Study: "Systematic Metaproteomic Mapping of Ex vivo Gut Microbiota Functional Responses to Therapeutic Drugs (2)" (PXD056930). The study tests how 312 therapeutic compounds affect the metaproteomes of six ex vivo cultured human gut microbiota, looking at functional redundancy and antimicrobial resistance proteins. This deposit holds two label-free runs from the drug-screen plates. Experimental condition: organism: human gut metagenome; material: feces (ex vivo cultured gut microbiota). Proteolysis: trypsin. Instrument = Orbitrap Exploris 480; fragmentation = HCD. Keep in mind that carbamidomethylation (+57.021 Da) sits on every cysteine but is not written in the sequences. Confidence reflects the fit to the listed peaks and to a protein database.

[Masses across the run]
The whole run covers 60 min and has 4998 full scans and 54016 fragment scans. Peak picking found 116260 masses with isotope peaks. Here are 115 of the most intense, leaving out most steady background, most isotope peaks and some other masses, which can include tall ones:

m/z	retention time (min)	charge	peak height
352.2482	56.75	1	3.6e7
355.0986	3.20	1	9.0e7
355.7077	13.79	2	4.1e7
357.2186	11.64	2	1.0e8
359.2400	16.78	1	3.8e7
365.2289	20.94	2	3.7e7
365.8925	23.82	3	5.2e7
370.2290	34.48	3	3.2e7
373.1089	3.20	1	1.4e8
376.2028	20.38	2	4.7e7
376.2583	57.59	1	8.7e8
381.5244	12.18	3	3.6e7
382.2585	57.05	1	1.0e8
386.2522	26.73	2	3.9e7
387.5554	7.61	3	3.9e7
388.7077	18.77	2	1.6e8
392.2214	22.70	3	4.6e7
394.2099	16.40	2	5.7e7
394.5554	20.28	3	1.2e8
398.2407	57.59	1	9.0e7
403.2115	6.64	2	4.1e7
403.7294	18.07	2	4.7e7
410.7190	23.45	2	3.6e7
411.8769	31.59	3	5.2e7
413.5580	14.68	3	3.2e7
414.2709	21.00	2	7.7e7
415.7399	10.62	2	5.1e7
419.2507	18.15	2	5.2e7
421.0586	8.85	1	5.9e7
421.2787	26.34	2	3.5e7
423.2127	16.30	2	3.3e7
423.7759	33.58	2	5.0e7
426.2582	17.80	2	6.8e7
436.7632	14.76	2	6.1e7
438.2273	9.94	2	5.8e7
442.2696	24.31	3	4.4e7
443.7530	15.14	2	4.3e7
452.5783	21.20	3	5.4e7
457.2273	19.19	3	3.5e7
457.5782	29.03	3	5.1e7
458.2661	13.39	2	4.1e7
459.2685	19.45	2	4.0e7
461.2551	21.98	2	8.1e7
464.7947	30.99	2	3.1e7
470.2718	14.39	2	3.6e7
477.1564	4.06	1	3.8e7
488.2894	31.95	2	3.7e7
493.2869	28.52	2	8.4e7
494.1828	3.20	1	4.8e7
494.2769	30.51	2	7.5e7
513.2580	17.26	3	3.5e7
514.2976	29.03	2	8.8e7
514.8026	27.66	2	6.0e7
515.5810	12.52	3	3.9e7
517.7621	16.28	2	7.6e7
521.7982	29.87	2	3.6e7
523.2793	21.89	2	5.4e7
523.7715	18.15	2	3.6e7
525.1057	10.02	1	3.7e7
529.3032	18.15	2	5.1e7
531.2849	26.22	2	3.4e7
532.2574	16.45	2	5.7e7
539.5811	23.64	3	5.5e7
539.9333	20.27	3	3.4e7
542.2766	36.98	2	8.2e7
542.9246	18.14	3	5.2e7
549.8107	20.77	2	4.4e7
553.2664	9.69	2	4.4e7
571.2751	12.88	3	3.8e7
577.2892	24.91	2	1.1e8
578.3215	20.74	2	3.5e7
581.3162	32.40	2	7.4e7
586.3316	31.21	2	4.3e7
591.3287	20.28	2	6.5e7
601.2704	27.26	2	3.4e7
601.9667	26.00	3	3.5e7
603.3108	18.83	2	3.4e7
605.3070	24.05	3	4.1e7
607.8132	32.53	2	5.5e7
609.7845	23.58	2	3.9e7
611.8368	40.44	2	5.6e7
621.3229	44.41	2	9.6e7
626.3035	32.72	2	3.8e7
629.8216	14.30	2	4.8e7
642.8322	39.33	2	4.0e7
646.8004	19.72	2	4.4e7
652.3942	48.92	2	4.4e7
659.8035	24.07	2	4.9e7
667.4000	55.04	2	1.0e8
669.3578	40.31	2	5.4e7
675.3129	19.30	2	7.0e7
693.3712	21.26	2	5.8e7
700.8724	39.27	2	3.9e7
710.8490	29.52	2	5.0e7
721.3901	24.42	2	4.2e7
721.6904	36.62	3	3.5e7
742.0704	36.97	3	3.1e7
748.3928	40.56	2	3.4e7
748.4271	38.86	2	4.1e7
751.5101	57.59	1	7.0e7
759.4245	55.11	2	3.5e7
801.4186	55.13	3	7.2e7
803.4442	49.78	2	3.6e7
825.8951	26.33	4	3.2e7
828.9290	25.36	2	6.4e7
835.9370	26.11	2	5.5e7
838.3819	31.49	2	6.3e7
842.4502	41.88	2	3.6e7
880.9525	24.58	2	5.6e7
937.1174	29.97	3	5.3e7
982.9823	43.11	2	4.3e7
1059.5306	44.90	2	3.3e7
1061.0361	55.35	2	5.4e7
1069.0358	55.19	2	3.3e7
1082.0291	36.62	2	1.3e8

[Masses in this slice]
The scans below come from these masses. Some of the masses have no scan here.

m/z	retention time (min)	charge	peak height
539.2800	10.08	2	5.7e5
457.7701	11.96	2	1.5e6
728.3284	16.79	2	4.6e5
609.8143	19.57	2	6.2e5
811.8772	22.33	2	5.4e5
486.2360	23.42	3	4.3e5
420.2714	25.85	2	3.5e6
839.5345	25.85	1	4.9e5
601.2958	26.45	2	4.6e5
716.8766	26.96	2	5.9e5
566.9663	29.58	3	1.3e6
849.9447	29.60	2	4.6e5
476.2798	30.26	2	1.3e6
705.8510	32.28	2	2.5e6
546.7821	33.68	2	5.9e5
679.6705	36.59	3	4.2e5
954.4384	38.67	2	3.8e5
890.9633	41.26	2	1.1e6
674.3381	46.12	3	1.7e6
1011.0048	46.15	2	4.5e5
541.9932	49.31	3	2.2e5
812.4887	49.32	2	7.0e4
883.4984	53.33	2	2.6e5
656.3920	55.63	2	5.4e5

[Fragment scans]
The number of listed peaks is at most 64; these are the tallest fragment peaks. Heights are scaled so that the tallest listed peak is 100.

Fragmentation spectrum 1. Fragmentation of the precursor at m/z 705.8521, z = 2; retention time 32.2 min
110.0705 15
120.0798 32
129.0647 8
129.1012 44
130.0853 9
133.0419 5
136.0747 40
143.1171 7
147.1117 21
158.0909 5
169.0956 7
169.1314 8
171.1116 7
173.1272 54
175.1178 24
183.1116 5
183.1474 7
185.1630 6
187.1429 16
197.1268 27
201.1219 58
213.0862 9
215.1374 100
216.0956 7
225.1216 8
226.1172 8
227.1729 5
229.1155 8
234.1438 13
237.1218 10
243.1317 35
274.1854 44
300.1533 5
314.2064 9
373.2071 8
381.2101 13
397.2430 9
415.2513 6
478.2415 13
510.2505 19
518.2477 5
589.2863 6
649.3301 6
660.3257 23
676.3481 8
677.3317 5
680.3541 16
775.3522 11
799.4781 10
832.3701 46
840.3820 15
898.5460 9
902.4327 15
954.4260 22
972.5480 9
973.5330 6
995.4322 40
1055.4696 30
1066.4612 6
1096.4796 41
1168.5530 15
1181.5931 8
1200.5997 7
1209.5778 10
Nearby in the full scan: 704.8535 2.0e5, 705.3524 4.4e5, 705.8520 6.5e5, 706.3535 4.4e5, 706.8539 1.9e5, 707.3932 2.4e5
Interpreted peaks: imm(F) (120.0798), y1-H2O (129.1012), y1-NH3 (130.0853), imm(C(cam)) (133.0419), y1 (147.1117), a2 (215.1374), b2-H2O (225.1216), y2 (234.1438), b2 (243.1317), internal-GIE (300.1533), y3 (381.2101), y4 (510.2505), y6 (680.3541), y7 (840.3820), y8 (954.4260), y9 (1055.4696), y10 (1168.5530)
Rank 1: EILTNCGIEFSK [0.99]

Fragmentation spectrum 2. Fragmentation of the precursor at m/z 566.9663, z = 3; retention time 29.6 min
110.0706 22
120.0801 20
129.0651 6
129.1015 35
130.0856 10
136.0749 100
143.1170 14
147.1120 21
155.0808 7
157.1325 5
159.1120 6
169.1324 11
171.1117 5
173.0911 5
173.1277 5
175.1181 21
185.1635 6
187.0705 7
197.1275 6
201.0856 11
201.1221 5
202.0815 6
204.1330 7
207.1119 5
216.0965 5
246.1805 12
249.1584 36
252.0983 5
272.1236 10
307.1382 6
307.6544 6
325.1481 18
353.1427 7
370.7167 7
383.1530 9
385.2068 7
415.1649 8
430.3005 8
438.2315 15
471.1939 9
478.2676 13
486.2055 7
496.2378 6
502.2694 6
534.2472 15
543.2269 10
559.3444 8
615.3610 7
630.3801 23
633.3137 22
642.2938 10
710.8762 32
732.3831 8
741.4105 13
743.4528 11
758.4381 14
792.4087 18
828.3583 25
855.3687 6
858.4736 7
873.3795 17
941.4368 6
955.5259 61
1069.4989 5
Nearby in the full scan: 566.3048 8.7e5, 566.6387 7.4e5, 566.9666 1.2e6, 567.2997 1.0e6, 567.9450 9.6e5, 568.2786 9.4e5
Interpreted peaks: imm(H) (110.0706), y1-H2O (129.1015), y1-NH3 (130.0856), imm(Y) (136.0749), y1 (147.1120), y2 (246.1805), internal-AEA (272.1236), y7-H2O²⁺ (370.7167), internal-AEAL (385.2068), b3 (415.1649), y4 (430.3005), b4 (486.2055), b5 (543.2269), y5 (559.3444), y6 (630.3801), b6 (642.2938), y7-NH3 (741.4105), y7 (758.4381), b8 (828.3583), b9 (941.4368), b10 (1069.4989)
Rank 1: YNHAGVEGLQAEALVK [0.99]

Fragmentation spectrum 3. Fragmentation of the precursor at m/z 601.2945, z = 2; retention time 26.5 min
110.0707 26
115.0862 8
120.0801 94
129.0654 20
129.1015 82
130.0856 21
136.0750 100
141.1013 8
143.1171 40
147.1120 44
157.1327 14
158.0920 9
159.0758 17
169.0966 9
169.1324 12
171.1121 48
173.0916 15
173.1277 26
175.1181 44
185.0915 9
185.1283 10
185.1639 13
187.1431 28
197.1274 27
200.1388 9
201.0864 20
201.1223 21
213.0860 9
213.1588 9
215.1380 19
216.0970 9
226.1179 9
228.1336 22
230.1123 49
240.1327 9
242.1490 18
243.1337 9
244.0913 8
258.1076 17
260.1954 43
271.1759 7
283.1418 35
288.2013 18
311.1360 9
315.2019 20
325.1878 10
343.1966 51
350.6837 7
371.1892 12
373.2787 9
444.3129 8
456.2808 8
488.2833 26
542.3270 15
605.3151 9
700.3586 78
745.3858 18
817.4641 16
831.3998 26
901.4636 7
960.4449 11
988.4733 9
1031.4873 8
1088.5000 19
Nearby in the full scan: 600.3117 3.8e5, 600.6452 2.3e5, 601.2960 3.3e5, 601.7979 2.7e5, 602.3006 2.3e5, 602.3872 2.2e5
Interpreted peaks: a2 (143.1171), y1-NH3 (158.0920), b2 (171.1121), y1 (175.1181), b3 (242.1490), internal-GAE (258.1076), y2-NH3 (271.1759), y2 (288.2013), a4 (343.1966), y6²⁺ (350.6837), b4 (371.1892), y4 (488.2833), y6 (700.3586), y7 (831.3998), y8 (960.4449), y9 (1031.4873), y10 (1088.5000)
Rank 1: LGAEMPDAEIR [0.99]

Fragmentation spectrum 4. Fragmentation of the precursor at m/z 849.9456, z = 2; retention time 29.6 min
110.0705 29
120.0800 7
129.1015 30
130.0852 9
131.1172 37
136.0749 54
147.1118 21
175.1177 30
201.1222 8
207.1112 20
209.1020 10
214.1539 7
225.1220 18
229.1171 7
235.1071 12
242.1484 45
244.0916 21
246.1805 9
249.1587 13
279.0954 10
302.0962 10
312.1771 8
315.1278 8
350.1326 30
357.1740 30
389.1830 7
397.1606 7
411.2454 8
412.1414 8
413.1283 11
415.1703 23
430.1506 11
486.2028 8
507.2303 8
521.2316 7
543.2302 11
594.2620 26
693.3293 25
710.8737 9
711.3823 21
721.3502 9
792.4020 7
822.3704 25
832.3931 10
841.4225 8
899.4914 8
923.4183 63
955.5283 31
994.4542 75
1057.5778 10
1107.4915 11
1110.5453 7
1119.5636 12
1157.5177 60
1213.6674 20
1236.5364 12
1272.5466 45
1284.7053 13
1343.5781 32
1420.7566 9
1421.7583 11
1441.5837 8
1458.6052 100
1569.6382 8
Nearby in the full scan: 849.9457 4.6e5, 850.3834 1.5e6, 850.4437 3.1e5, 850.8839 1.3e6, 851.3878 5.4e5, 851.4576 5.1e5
The same neutral mass as scan 2, at another charge and at about the same time. Shared peaks include scan 2's b3, b4, b5, y1 and y2.
Interpreted peaks: imm(H) (110.0705), y1-H2O (129.1015), y1-NH3 (130.0852), imm(Y) (136.0749), y1 (147.1118), y2 (246.1805), b3-H2O (397.1606), b3 (415.1703), b4 (486.2028), b5 (543.2302), y14²⁺ (711.3823), precursor-NH3²⁺ (841.4225), b9-H2O (923.4183), y10 (1057.5778), y12 (1213.6674), y13 (1284.7053), y14 (1421.7583)
Rank 1: YNHAGVEGLQAEALVK [0.90]

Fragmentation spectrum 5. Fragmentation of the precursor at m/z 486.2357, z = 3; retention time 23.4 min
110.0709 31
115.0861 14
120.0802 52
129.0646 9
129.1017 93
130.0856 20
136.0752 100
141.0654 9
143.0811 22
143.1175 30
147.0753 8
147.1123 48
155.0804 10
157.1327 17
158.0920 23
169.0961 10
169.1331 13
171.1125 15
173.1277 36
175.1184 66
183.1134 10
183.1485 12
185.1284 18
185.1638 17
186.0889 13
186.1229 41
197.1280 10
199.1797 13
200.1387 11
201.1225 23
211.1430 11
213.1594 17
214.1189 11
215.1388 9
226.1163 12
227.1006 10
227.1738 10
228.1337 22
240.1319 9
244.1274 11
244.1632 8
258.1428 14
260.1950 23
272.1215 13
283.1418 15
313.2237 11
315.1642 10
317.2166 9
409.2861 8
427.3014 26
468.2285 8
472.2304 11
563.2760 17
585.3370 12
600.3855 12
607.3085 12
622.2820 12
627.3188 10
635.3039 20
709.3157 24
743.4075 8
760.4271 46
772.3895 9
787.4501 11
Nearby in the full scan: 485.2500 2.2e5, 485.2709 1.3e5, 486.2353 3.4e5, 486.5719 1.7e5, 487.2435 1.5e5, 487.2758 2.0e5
Interpreted peaks: y1-H2O (129.1017), y1-NH3 (130.0856), imm(Y) (136.0752), y1 (147.1123), b2-H2O (226.1163), b2-NH3 (227.1006), b2 (244.1274), a5 (607.3085), y5 (622.2820), b5 (635.3039), y6 (709.3157)
Rank 1: KDDLYLSSEQMK [0.90]

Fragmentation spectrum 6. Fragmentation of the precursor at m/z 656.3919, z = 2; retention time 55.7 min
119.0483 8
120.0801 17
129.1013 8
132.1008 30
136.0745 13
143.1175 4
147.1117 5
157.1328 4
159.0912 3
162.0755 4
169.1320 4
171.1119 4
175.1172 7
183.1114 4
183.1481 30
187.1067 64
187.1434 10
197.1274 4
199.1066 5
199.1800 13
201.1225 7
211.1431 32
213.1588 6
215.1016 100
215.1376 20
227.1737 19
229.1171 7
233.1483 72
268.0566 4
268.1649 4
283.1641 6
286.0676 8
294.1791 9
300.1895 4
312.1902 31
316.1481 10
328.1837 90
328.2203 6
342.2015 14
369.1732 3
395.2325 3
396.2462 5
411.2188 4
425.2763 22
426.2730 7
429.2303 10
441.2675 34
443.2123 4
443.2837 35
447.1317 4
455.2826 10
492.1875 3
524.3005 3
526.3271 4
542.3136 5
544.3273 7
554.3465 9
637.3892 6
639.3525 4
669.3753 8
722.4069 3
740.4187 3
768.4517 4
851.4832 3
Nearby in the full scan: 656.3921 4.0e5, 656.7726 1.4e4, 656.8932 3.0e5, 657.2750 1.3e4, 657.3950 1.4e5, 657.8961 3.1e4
Interpreted peaks: y1 (132.1008), internal-TP-CO (171.1119), internal-VT-H2O (183.1114), internal-PL-CO (183.1481), a2 (187.1067), internal-TP (199.1066), internal-LL-CO (199.1800), internal-VT (201.1225), internal-PL (211.1431), internal-VL (213.1588), b2 (215.1016), y2-H2O (215.1376), internal-LL (227.1737), internal-LD (229.1171), y2 (233.1483), internal-TPL-H2O (294.1791), a3 (300.1895), internal-TPL (312.1902), internal-DVT (316.1481), b3 (328.1837), y3-H2O (328.2203), internal-LLD (342.2015), y4-H2O (425.2763), internal-LDVT (429.2303), b4 (441.2675), y4 (443.2837), internal-LLLD (455.2826), y5-H2O (526.3271), y5 (544.3273), b5 (554.3465), b6 (669.3753), y7-H2O (740.4187), b7 (768.4517), b8-H2O (851.4832)
Rank 1: DVLLLDVTPLTL [0.99]

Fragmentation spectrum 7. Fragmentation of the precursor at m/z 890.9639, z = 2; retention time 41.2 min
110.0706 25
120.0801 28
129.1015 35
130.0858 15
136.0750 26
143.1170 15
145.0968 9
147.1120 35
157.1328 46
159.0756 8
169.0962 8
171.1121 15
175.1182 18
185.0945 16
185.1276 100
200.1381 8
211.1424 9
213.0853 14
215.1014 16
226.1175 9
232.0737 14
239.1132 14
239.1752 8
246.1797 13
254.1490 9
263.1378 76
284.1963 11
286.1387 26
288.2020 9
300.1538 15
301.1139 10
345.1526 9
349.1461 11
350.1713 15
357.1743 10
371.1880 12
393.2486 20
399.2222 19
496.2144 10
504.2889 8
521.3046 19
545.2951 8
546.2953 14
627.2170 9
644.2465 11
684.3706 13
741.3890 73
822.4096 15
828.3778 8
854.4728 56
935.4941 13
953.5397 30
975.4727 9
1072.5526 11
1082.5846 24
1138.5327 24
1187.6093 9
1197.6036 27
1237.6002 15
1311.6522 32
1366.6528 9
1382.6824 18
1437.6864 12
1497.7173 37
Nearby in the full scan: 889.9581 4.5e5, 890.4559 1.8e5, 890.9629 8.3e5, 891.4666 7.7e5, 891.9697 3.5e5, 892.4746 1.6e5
Interpreted peaks: imm(F) (120.0801), y1-H2O (129.1015), y1-NH3 (130.0858), imm(Y) (136.0750), internal-AV-CO (143.1170), y1 (147.1120), a2 (157.1328), internal-AV (171.1121), b2 (185.1276), internal-VD (215.1014), y2 (246.1797), b3 (284.1963), internal-AVD (286.1387), internal-DAN (301.1139), internal-GYQ (349.1461), internal-AVDA (357.1743), y3 (393.2486), b4 (399.2222), internal-GYQF (496.2144), y4 (521.3046), y5 (684.3706), y6 (741.3890), b8 (828.3778), y7 (854.4728), y8 (953.5397), y9 (1082.5846), y10 (1197.6036), y11 (1311.6522), y12 (1382.6824), y13 (1497.7173)
Rank 1: LAVDANDEVIGYQFVK [0.99]

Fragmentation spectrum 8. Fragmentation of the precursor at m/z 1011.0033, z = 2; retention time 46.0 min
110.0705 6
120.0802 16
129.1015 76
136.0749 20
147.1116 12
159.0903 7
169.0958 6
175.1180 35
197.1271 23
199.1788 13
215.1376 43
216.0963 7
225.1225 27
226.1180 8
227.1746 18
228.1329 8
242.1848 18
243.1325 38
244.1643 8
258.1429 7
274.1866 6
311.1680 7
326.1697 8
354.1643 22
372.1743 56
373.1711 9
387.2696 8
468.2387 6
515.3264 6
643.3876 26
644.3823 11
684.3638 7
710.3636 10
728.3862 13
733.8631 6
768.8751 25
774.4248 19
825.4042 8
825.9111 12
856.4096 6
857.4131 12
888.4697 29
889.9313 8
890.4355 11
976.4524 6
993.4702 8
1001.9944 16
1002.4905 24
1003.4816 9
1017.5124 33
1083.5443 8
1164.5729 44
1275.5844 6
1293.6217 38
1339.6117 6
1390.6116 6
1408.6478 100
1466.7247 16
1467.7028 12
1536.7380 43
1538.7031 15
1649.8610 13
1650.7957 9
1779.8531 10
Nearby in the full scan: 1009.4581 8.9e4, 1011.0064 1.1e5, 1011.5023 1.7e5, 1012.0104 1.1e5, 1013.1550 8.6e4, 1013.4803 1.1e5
Interpreted peaks: imm(F) (120.0802), y1 (175.1180), a2 (215.1376), b2-H2O (225.1225), internal-LK (242.1848), b2 (243.1325), y2 (274.1866), b3-H2O (354.1643), b3 (372.1743), internal-KDE (373.1711), y3 (387.2696), y4 (515.3264), y6 (643.3876), b6-H2O (710.3636), b6 (728.3862), y13²⁺ (768.8751), y7 (774.4248), y14²⁺ (825.4042), y14²⁺ isotope (825.9111), b7 (857.4131), y8 (888.4697), y15²⁺ (889.9313), y15²⁺ isotope (890.4355), precursor-H2O²⁺ (1001.9944), precursor-NH3²⁺ (1002.4905), y9 (1017.5124), y10 (1164.5729), y11 (1293.6217), y12 (1408.6478), y13 (1536.7380)
Rank 1: EIELKDEFENMGAQLVR [0.99]
Likely interfering peptide: ILINTPASQGGIGDLYNFK (2+), giving y1 (147.1116), b2 (227.1746), y5 (684.3638), y7 (856.4096), y10 (1083.5443), y14 (1466.7247)

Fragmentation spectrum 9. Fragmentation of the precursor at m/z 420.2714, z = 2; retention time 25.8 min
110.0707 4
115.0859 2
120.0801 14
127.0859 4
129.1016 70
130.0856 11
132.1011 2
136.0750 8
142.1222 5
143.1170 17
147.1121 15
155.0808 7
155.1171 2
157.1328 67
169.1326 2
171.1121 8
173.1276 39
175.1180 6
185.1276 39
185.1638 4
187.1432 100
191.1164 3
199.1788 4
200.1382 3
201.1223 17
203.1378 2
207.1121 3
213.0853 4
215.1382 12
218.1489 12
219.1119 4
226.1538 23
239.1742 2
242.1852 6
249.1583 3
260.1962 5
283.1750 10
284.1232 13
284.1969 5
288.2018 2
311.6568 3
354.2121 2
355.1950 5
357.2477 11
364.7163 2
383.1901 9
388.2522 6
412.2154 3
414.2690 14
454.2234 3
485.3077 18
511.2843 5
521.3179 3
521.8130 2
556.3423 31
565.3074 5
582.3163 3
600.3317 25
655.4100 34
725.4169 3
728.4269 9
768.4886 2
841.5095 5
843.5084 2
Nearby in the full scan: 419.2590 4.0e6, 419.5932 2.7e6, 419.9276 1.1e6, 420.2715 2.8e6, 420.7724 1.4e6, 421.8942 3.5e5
Interpreted peaks: y1 (132.1011), a2 (157.1328), b2 (185.1276), y2-H2O (242.1852), y2 (260.1962), internal-GPK (283.1750), b3 (284.1969), internal-AGPK (354.2121), y3 (357.2477), y4 (414.2690), y5 (485.3077), y6 (556.3423), y7 (655.4100), y8 (768.4886)
Rank 1: ALVAAGPKL [0.99]
Likely interfering peptide: TLSIIKPDAVAK (3+), giving y1 (147.1121), b2 (215.1382), y2 (218.1489), y4 (388.2522), y6 (600.3317), y7 (728.4269), y8 (841.5095)

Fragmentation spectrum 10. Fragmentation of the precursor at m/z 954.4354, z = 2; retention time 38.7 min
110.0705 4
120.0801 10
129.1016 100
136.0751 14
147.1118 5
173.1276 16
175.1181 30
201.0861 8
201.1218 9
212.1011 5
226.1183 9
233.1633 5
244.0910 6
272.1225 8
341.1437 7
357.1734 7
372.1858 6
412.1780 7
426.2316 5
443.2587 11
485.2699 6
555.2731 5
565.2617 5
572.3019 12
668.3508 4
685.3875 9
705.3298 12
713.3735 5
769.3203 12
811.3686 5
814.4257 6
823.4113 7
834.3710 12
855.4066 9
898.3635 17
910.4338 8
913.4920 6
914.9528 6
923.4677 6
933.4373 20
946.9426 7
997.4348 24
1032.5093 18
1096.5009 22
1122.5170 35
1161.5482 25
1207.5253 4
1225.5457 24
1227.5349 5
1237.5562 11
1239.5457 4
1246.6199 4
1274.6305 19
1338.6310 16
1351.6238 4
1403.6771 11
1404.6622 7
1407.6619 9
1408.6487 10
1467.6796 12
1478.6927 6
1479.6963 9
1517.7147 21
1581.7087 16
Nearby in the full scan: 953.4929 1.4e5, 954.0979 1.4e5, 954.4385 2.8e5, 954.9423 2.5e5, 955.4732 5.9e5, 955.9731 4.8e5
Interpreted peaks: imm(F) (120.0801), y1 (175.1181), b2 (201.0861), b3 (272.1225), b4-H2O (341.1437), b5-H2O (412.1780), y6 (811.3686), y7 (910.4338), y9 (1122.5170), y10 (1237.5562), y12 (1407.6619), y13 (1478.6927), y13 isotope (1479.6963)
Rank 1: EAASAAGLDPDVFTVCER [0.90]

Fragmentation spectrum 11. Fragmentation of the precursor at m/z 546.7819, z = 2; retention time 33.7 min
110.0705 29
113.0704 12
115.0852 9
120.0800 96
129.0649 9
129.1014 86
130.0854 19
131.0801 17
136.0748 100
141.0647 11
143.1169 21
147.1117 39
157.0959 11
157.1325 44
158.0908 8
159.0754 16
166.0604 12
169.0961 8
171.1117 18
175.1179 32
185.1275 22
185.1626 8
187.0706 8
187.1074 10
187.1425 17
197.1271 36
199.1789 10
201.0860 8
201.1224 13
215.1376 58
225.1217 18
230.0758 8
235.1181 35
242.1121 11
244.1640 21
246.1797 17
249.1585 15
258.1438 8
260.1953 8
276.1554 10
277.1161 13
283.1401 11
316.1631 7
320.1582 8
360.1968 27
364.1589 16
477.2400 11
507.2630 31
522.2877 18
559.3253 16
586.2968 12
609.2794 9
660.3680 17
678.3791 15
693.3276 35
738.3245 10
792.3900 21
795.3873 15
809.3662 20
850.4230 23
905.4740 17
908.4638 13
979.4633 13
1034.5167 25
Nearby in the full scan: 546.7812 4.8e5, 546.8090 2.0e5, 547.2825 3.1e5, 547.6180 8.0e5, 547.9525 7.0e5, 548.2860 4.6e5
Interpreted peaks: imm(F) (120.0800), y1-H2O (129.1014), y1-NH3 (130.0854), a2 (143.1169), y1 (147.1117), b2 (171.1117), y2-H2O (258.1438), y2 (276.1554), y5 (609.2794), y6 (738.3245), y7 (809.3662), y9 (979.4633)
Rank 1: LGLAEFADEK [0.99]

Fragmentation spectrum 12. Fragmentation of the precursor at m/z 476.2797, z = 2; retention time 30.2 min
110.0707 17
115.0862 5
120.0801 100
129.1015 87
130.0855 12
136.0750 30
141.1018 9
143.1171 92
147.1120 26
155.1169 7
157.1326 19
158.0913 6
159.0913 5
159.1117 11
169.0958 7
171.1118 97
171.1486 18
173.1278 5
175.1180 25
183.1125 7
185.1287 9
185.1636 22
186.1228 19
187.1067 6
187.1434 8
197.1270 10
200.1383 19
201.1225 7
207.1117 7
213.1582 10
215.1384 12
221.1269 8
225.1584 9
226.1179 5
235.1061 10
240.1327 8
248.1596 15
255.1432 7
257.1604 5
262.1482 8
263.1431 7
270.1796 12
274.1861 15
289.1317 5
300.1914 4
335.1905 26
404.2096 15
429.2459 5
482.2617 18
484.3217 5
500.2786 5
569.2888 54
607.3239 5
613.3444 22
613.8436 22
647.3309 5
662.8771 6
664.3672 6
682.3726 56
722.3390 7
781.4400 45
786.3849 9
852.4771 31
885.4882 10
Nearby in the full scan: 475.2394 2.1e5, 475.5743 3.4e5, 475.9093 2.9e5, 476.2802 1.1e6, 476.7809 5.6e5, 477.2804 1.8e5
Interpreted peaks: imm(F) (120.0801), y1-H2O (129.1015), y1-NH3 (130.0855), a2 (143.1171), y1 (147.1120), b2 (171.1118), internal-LS-CO (173.1278), internal-LS-H2O (183.1125), internal-VL-CO (185.1636), internal-LS (201.1225), internal-SF-CO (207.1117), internal-VL (213.1582), internal-SF (235.1061), y2 (248.1596), b3 (270.1796), internal-VLS (300.1914), y3 (335.1905), y4 (482.2617), y5 (569.2888), y6-H2O (664.3672), y6 (682.3726), y7 (781.4400), y8 (852.4771)
Rank 1: VAVLSFSTK [0.99]

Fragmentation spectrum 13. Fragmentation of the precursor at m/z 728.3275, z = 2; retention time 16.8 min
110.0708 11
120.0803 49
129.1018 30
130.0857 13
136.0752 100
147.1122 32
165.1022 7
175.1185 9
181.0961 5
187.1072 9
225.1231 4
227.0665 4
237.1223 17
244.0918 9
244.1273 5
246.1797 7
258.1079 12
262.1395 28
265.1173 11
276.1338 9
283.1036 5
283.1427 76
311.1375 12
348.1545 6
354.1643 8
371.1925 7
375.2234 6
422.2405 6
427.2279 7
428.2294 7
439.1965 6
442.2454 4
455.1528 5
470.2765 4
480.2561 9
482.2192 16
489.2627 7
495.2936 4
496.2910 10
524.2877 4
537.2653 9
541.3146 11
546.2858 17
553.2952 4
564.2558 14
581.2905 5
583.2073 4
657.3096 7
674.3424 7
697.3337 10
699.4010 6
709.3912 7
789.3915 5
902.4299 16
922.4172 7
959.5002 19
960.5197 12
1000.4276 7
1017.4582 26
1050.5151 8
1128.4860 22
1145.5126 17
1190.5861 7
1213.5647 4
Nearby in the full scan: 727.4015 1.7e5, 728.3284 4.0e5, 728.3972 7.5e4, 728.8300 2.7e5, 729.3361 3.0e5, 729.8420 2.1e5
Interpreted peaks: imm(F) (120.0803), y1-H2O (129.1018), y1-NH3 (130.0857), imm(Y) (136.0752), y1 (147.1122), internal-QD (244.0918), y2-H2O (244.1273), y2 (262.1395), internal-FQ (276.1338), a2 (283.1427), b2 (311.1375), y3 (375.2234), b3 (439.1965), y4 (489.2627), y5 (546.2858), y10-H2O²⁺ (564.2558), y6-NH3 (657.3096), y6 (674.3424), y8 (902.4299), y9-NH3 (1000.4276), y9 (1017.4582), y10-NH3 (1128.4860), y10 (1145.5126)
Rank 1: YFQDNNQGNIDK [0.99]

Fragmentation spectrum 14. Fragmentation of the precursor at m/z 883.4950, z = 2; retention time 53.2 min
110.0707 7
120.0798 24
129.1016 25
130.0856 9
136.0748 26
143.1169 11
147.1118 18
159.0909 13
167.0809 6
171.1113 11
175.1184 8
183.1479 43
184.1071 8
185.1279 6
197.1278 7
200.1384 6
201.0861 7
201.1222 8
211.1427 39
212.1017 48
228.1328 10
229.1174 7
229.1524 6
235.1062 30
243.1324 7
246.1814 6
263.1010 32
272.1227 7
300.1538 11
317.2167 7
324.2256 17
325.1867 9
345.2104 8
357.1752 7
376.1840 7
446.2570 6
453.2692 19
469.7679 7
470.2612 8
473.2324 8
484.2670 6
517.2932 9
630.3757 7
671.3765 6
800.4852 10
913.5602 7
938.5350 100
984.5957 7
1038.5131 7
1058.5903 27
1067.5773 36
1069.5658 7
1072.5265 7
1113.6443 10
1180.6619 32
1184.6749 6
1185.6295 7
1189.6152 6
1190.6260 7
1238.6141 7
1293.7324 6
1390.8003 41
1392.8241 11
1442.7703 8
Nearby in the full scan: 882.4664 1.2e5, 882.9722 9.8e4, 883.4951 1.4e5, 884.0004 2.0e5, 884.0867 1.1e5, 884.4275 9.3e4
Interpreted peaks: imm(F) (120.0798), y2-H2O (211.1427), y2 (229.1524), a2 (235.1062), b2 (263.1010), internal-LPI (324.2256), b3 (376.1840), internal-PILE (453.2692), y9²⁺ (469.7679), b4 (473.2324), y6 (671.3765), y9 (938.5350), y10 (1067.5773), y11 (1180.6619), y12 (1293.7324), y13 (1390.8003)
Rank 1: DFLPILEPAVQTGRPL [0.99]

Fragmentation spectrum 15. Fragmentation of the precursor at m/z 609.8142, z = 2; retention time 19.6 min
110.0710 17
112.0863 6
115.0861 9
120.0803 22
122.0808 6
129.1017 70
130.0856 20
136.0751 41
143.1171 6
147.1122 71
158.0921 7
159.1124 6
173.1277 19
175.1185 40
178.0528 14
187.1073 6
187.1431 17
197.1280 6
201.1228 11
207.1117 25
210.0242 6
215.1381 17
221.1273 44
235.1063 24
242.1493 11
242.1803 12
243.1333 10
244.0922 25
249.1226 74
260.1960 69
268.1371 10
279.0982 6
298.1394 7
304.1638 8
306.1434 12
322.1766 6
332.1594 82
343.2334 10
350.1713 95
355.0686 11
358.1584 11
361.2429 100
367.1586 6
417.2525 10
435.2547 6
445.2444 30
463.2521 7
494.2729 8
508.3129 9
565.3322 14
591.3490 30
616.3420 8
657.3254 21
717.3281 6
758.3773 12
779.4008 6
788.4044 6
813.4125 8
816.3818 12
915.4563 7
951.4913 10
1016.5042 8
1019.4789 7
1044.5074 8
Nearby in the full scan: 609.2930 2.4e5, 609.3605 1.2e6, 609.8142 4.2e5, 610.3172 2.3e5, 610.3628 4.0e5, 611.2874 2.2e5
Interpreted peaks: imm(R-NH3) (112.0863), imm(Y) (136.0751), y1-NH3 (158.0921), y1 (175.1185), b2 (268.1371), y2 (304.1638), y5 (616.3420), b6 (717.3281), y6 (779.4008), b8 (915.4563), y8 (951.4913), b9 (1044.5074)
Rank 1: (-17.03)-QRATYNVVER [0.90]

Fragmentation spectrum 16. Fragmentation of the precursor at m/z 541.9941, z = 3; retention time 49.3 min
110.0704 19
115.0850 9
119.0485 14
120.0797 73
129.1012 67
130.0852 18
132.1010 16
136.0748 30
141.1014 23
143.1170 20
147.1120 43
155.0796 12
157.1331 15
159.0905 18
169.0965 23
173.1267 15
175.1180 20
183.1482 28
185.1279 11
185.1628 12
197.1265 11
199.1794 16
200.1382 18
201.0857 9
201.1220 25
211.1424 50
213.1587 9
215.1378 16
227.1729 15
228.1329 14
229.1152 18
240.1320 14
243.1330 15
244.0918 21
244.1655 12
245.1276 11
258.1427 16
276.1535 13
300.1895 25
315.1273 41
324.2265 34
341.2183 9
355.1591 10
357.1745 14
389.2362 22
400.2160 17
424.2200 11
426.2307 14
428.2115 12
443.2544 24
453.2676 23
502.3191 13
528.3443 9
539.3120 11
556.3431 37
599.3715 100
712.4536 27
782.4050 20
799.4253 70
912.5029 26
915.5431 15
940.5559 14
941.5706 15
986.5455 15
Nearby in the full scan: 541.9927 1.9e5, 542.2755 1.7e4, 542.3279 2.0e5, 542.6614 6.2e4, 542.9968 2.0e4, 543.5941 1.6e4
Interpreted peaks: y1-H2O (129.1012), y1-NH3 (130.0852), y1 (147.1120), y2-H2O (258.1427), y2 (276.1535), y5²⁺ (300.1895), internal-ILP (324.2265), internal-IQD (357.1745), y3 (389.2362), b7²⁺ (400.2160), b4-NH3 (426.2307), b4 (443.2544), internal-PLLE (453.2676), y4 (502.3191), a5 (528.3443), b5-NH3 (539.3120), b5 (556.3431), y5 (599.3715), y6 (712.4536), b7-NH3 (782.4050), b7 (799.4253), b8 (912.5029), y8 (940.5559)
Rank 1: KISNIQDILPLLEK [0.99]

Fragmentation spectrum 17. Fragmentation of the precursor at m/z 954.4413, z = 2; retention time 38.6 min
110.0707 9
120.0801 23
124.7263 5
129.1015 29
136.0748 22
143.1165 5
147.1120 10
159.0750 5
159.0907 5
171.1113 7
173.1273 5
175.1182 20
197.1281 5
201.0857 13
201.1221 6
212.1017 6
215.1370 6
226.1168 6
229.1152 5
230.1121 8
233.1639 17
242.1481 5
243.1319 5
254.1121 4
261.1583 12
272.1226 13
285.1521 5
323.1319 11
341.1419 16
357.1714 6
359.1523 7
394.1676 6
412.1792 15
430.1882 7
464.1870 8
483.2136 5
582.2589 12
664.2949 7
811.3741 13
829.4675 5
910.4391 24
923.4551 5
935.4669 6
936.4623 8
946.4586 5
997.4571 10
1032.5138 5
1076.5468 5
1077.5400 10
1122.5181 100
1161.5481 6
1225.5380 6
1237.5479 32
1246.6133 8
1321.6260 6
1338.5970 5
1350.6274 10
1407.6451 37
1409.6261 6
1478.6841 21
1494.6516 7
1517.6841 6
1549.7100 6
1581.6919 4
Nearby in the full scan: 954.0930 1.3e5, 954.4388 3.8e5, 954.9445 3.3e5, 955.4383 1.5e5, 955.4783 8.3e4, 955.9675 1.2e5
The same precursor as scan 10 and at about the same time. The peaks in common include scan 10's b3, y1, y6, y7, y9, y10, y12 and y13.
Interpreted peaks: imm(F) (120.0801), internal-GL-CO (143.1165), internal-AS (159.0750), internal-GL (171.1113), internal-TV-CO (173.1273), y1 (175.1182), b2 (201.0857), internal-TV (201.1221), internal-AAS-H2O (212.1017), internal-LD (229.1152), internal-AAS (230.1121), internal-AGL (242.1481), b3-H2O (254.1121), b3 (272.1226), b4-H2O (341.1419), internal-AGLD (357.1714), b4 (359.1523), b5-H2O (412.1792), b5 (430.1882), y3 (464.1870), b6-H2O (483.2136), y5 (664.2949), y6 (811.3741), y7 (910.4391), y9 (1122.5181), y10 (1237.5479), y11 (1350.6274), y12 (1407.6451), y13 (1478.6841), y14 (1549.7100)
Rank 1: EAASAAGLDPDVFTVCER [0.99]

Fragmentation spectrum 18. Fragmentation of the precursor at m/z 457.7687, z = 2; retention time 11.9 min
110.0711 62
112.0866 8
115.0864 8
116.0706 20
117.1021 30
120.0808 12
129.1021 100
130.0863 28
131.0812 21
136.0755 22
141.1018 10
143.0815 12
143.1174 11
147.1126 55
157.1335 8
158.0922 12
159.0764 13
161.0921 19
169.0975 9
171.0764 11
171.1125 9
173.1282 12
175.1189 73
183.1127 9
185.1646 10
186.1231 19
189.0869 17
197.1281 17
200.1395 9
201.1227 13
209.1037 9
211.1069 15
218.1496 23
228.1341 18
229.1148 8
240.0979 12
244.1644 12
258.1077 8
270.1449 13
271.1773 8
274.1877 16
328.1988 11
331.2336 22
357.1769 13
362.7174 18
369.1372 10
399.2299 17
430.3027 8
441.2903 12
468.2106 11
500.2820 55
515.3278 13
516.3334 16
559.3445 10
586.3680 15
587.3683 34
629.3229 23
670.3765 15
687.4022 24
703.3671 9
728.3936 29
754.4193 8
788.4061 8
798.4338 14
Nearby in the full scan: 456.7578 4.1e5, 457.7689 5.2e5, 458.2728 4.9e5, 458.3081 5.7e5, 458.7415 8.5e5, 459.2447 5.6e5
Interpreted peaks: y1-H2O (129.1021), y1-NH3 (130.0863), y1 (147.1126), a2 (200.1395), y2-NH3 (201.1227), b2-NH3 (211.1069), y2 (218.1496), b2 (228.1341), a3 (328.1988), y3 (331.2336), internal-QEV (357.1769), y7-H2O²⁺ (399.2299), y4 (430.3027), b4-NH3 (468.2106), y5 (559.3445), y6-NH3 (670.3765), y6 (687.4022), y7-NH3 (798.4338)
Rank 1: VQQEVLAK [0.99]

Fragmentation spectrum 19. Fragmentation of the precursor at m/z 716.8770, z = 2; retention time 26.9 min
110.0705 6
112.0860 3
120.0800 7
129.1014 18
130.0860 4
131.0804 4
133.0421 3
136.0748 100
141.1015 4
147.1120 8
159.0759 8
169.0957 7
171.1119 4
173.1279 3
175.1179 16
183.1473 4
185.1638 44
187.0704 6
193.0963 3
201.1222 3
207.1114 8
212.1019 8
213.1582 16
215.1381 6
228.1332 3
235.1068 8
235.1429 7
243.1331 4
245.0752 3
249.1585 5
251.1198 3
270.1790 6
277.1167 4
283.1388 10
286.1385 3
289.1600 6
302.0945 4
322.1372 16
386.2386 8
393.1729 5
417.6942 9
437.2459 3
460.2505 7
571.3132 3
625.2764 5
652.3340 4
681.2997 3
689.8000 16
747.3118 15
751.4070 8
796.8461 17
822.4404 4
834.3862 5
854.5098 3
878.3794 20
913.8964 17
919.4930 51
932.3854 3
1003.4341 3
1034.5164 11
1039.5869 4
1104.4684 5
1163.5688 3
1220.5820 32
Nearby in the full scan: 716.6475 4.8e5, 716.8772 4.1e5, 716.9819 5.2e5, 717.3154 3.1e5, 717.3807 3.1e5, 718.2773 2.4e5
Interpreted peaks: imm(R-NH3) (112.0860), internal-AS-CO (131.0804), imm(Y) (136.0748), internal-PA-CO (141.1015), internal-AS (159.0759), internal-PA (169.0957), y1 (175.1179), a2 (185.1638), internal-GE (187.0704), b2 (213.1582), internal-QV (228.1332), internal-ED (245.0752), b3 (270.1790), internal-VGE (286.1385), internal-GED (302.0945), y3 (437.2459), y8²⁺ (460.2505), y6 (751.4070), y7 (822.4404), y8 (919.4930), y9 (1034.5164), y10 (1163.5688), y11 (1220.5820)
Rank 1: LVGEDPASQVYVR [0.99]

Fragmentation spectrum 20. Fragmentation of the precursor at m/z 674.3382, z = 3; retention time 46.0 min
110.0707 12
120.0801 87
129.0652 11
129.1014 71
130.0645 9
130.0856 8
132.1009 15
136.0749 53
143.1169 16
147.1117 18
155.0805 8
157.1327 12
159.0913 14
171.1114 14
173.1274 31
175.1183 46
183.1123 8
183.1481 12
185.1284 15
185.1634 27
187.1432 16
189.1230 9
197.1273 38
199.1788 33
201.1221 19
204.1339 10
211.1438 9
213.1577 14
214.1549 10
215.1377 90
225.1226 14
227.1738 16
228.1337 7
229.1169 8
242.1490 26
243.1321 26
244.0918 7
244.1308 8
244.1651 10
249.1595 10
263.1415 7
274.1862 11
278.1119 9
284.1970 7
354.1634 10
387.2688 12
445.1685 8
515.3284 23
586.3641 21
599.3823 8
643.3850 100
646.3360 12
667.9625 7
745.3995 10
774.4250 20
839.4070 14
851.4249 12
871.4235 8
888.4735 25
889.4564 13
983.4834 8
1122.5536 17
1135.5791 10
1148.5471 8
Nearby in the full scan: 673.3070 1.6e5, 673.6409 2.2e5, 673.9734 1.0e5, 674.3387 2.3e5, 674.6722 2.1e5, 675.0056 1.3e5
Same neutral mass as scan 8, at another charge and at about the same time. Recurring here: that scan's b2, y1, y2, y3, y4, y6, y7 and y8.
Interpreted peaks: imm(F) (120.0801), y1 (175.1183), a2 (215.1377), b2-H2O (225.1226), b2 (243.1321), y2 (274.1862), b3-H2O (354.1634), y3 (387.2688), y4 (515.3284), y5 (586.3641), y6 (643.3850), y7 (774.4250), b7-H2O (839.4070), y8 (888.4735)
Rank 1: EIELKDEFENMGAQLVR [0.99]

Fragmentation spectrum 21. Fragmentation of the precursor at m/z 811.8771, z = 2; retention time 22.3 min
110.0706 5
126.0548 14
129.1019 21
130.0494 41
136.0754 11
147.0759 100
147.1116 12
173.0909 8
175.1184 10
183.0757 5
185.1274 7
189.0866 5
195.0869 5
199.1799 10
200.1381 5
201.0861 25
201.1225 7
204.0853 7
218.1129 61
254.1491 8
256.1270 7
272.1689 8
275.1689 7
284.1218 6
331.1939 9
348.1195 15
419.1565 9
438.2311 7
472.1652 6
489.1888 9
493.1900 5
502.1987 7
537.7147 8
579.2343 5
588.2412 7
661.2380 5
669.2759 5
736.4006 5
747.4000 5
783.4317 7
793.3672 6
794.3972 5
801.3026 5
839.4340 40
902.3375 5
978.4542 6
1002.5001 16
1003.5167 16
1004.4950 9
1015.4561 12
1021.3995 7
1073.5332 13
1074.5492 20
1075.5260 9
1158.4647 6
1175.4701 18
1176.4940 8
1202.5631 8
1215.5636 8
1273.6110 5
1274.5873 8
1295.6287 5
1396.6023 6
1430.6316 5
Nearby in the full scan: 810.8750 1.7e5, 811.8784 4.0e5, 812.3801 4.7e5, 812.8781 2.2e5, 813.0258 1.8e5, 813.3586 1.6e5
Interpreted peaks: y1-NH3 (130.0494), y1 (147.0759), b2 (189.0866), y2-NH3 (201.0861), y2 (218.1129), y3 (331.1939), b5-NH3 (472.1652), b5 (489.1888), b7 (661.2380), b9-H2O (801.3026), b10-H2O (902.3375), b11 (1021.3995), b13-H2O (1175.4701)
Rank 1: TSDNAGDGTTTATVLAQ [0.90]

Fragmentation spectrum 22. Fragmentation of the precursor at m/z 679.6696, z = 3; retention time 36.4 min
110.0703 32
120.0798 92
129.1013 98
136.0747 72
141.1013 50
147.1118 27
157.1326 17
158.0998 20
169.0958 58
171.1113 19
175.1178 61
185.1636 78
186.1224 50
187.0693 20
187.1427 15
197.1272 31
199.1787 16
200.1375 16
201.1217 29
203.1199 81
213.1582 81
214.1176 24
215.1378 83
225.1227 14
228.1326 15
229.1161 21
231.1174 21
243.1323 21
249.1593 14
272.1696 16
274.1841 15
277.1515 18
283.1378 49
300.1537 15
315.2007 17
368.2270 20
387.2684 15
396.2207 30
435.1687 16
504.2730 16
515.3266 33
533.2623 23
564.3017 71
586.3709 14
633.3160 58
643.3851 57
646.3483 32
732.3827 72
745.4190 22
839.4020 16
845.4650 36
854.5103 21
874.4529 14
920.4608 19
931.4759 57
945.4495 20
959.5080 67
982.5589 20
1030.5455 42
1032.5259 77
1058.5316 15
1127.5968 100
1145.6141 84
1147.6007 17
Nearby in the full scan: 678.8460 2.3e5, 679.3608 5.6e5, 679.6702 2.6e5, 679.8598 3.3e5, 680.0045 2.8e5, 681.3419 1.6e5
Compared with scan 20, the neutral mass is about 15.99 Da heavier. The peaks in common include that scan's b2, y1, y2, y3, y4 and y6.
Interpreted peaks: imm(F) (120.0798), y1 (175.1178), a2 (215.1378), b2-H2O (225.1227), b2 (243.1323), y2 (274.1841), y3 (387.2684), y4 (515.3266), y6 (643.3851), b7-H2O (839.4020)
Rank 1: EIELKDEFENM(+15.99)GAQLVR [0.90]
Likely interfering peptide: VLLTGEVLTAADR (2+), giving b2 (213.1582), y5 (533.2623), y6 (646.3483), y7 (745.4190), y8 (874.4529), y9 (931.4759), y10 (1032.5259), y11 (1145.6141)

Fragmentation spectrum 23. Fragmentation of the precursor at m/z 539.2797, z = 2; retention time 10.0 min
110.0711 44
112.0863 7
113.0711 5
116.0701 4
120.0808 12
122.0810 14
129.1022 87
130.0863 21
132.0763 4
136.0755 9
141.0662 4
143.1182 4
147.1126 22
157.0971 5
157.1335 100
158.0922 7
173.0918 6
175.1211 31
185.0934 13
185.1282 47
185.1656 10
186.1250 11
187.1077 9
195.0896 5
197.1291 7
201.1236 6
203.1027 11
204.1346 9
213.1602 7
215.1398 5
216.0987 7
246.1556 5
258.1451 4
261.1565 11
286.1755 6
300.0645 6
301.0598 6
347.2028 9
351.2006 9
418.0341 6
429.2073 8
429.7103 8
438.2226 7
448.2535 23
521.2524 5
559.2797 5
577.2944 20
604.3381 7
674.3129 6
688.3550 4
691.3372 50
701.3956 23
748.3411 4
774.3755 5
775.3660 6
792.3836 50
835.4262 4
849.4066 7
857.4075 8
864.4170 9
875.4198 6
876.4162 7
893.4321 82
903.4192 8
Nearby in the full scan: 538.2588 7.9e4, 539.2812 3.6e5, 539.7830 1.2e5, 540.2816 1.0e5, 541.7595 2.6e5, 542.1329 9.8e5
Interpreted peaks: imm(R-NH3) (112.0863), a2 (157.1335), y1-NH3 (158.0922), internal-TA (173.0918), y1 (175.1211), internal-TT-H2O (185.0934), b2 (185.1282), internal-LT-H2O (197.1291), internal-TT (203.1027), internal-LT (215.1398), internal-TN (216.0987), y2 (246.1556), b3 (286.1755), y3 (347.2028), y4 (448.2535), y5-H2O (559.2797), y5 (577.2944), y6-NH3 (674.3129), y6 (691.3372), y7-H2O (774.3755), y7 (792.3836), y8-H2O (875.4198), y8 (893.4321)
Rank 1: ALTTNETTAR [0.99]

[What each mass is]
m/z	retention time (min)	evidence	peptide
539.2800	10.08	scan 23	ALTTNETTAR
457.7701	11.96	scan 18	VQQEVLAK
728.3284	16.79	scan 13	YFQDNNQGNIDK
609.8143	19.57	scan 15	(-17.03)-QRATYNVVER
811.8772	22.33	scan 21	TSDNAGDGTTTATVLAQ
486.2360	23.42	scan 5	KDDLYLSSEQMK
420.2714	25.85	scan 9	ALVAAGPKL
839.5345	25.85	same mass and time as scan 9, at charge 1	ALVAAGPKL
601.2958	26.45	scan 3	LGAEMPDAEIR
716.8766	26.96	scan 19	LVGEDPASQVYVR
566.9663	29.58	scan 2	YNHAGVEGLQAEALVK
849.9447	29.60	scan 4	YNHAGVEGLQAEALVK
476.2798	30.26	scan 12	VAVLSFSTK
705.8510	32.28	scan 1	EILTNCGIEFSK
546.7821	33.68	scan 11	LGLAEFADEK
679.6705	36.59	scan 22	EIELKDEFENM(+15.99)GAQLVR
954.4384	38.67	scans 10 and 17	EAASAAGLDPDVFTVCER
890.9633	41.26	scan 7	LAVDANDEVIGYQFVK
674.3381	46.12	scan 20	EIELKDEFENMGAQLVR
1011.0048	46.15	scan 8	EIELKDEFENMGAQLVR
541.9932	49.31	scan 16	KISNIQDILPLLEK
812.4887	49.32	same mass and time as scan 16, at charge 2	KISNIQDILPLLEK
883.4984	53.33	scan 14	DFLPILEPAVQTGRPL
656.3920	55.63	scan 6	DVLLLDVTPLTL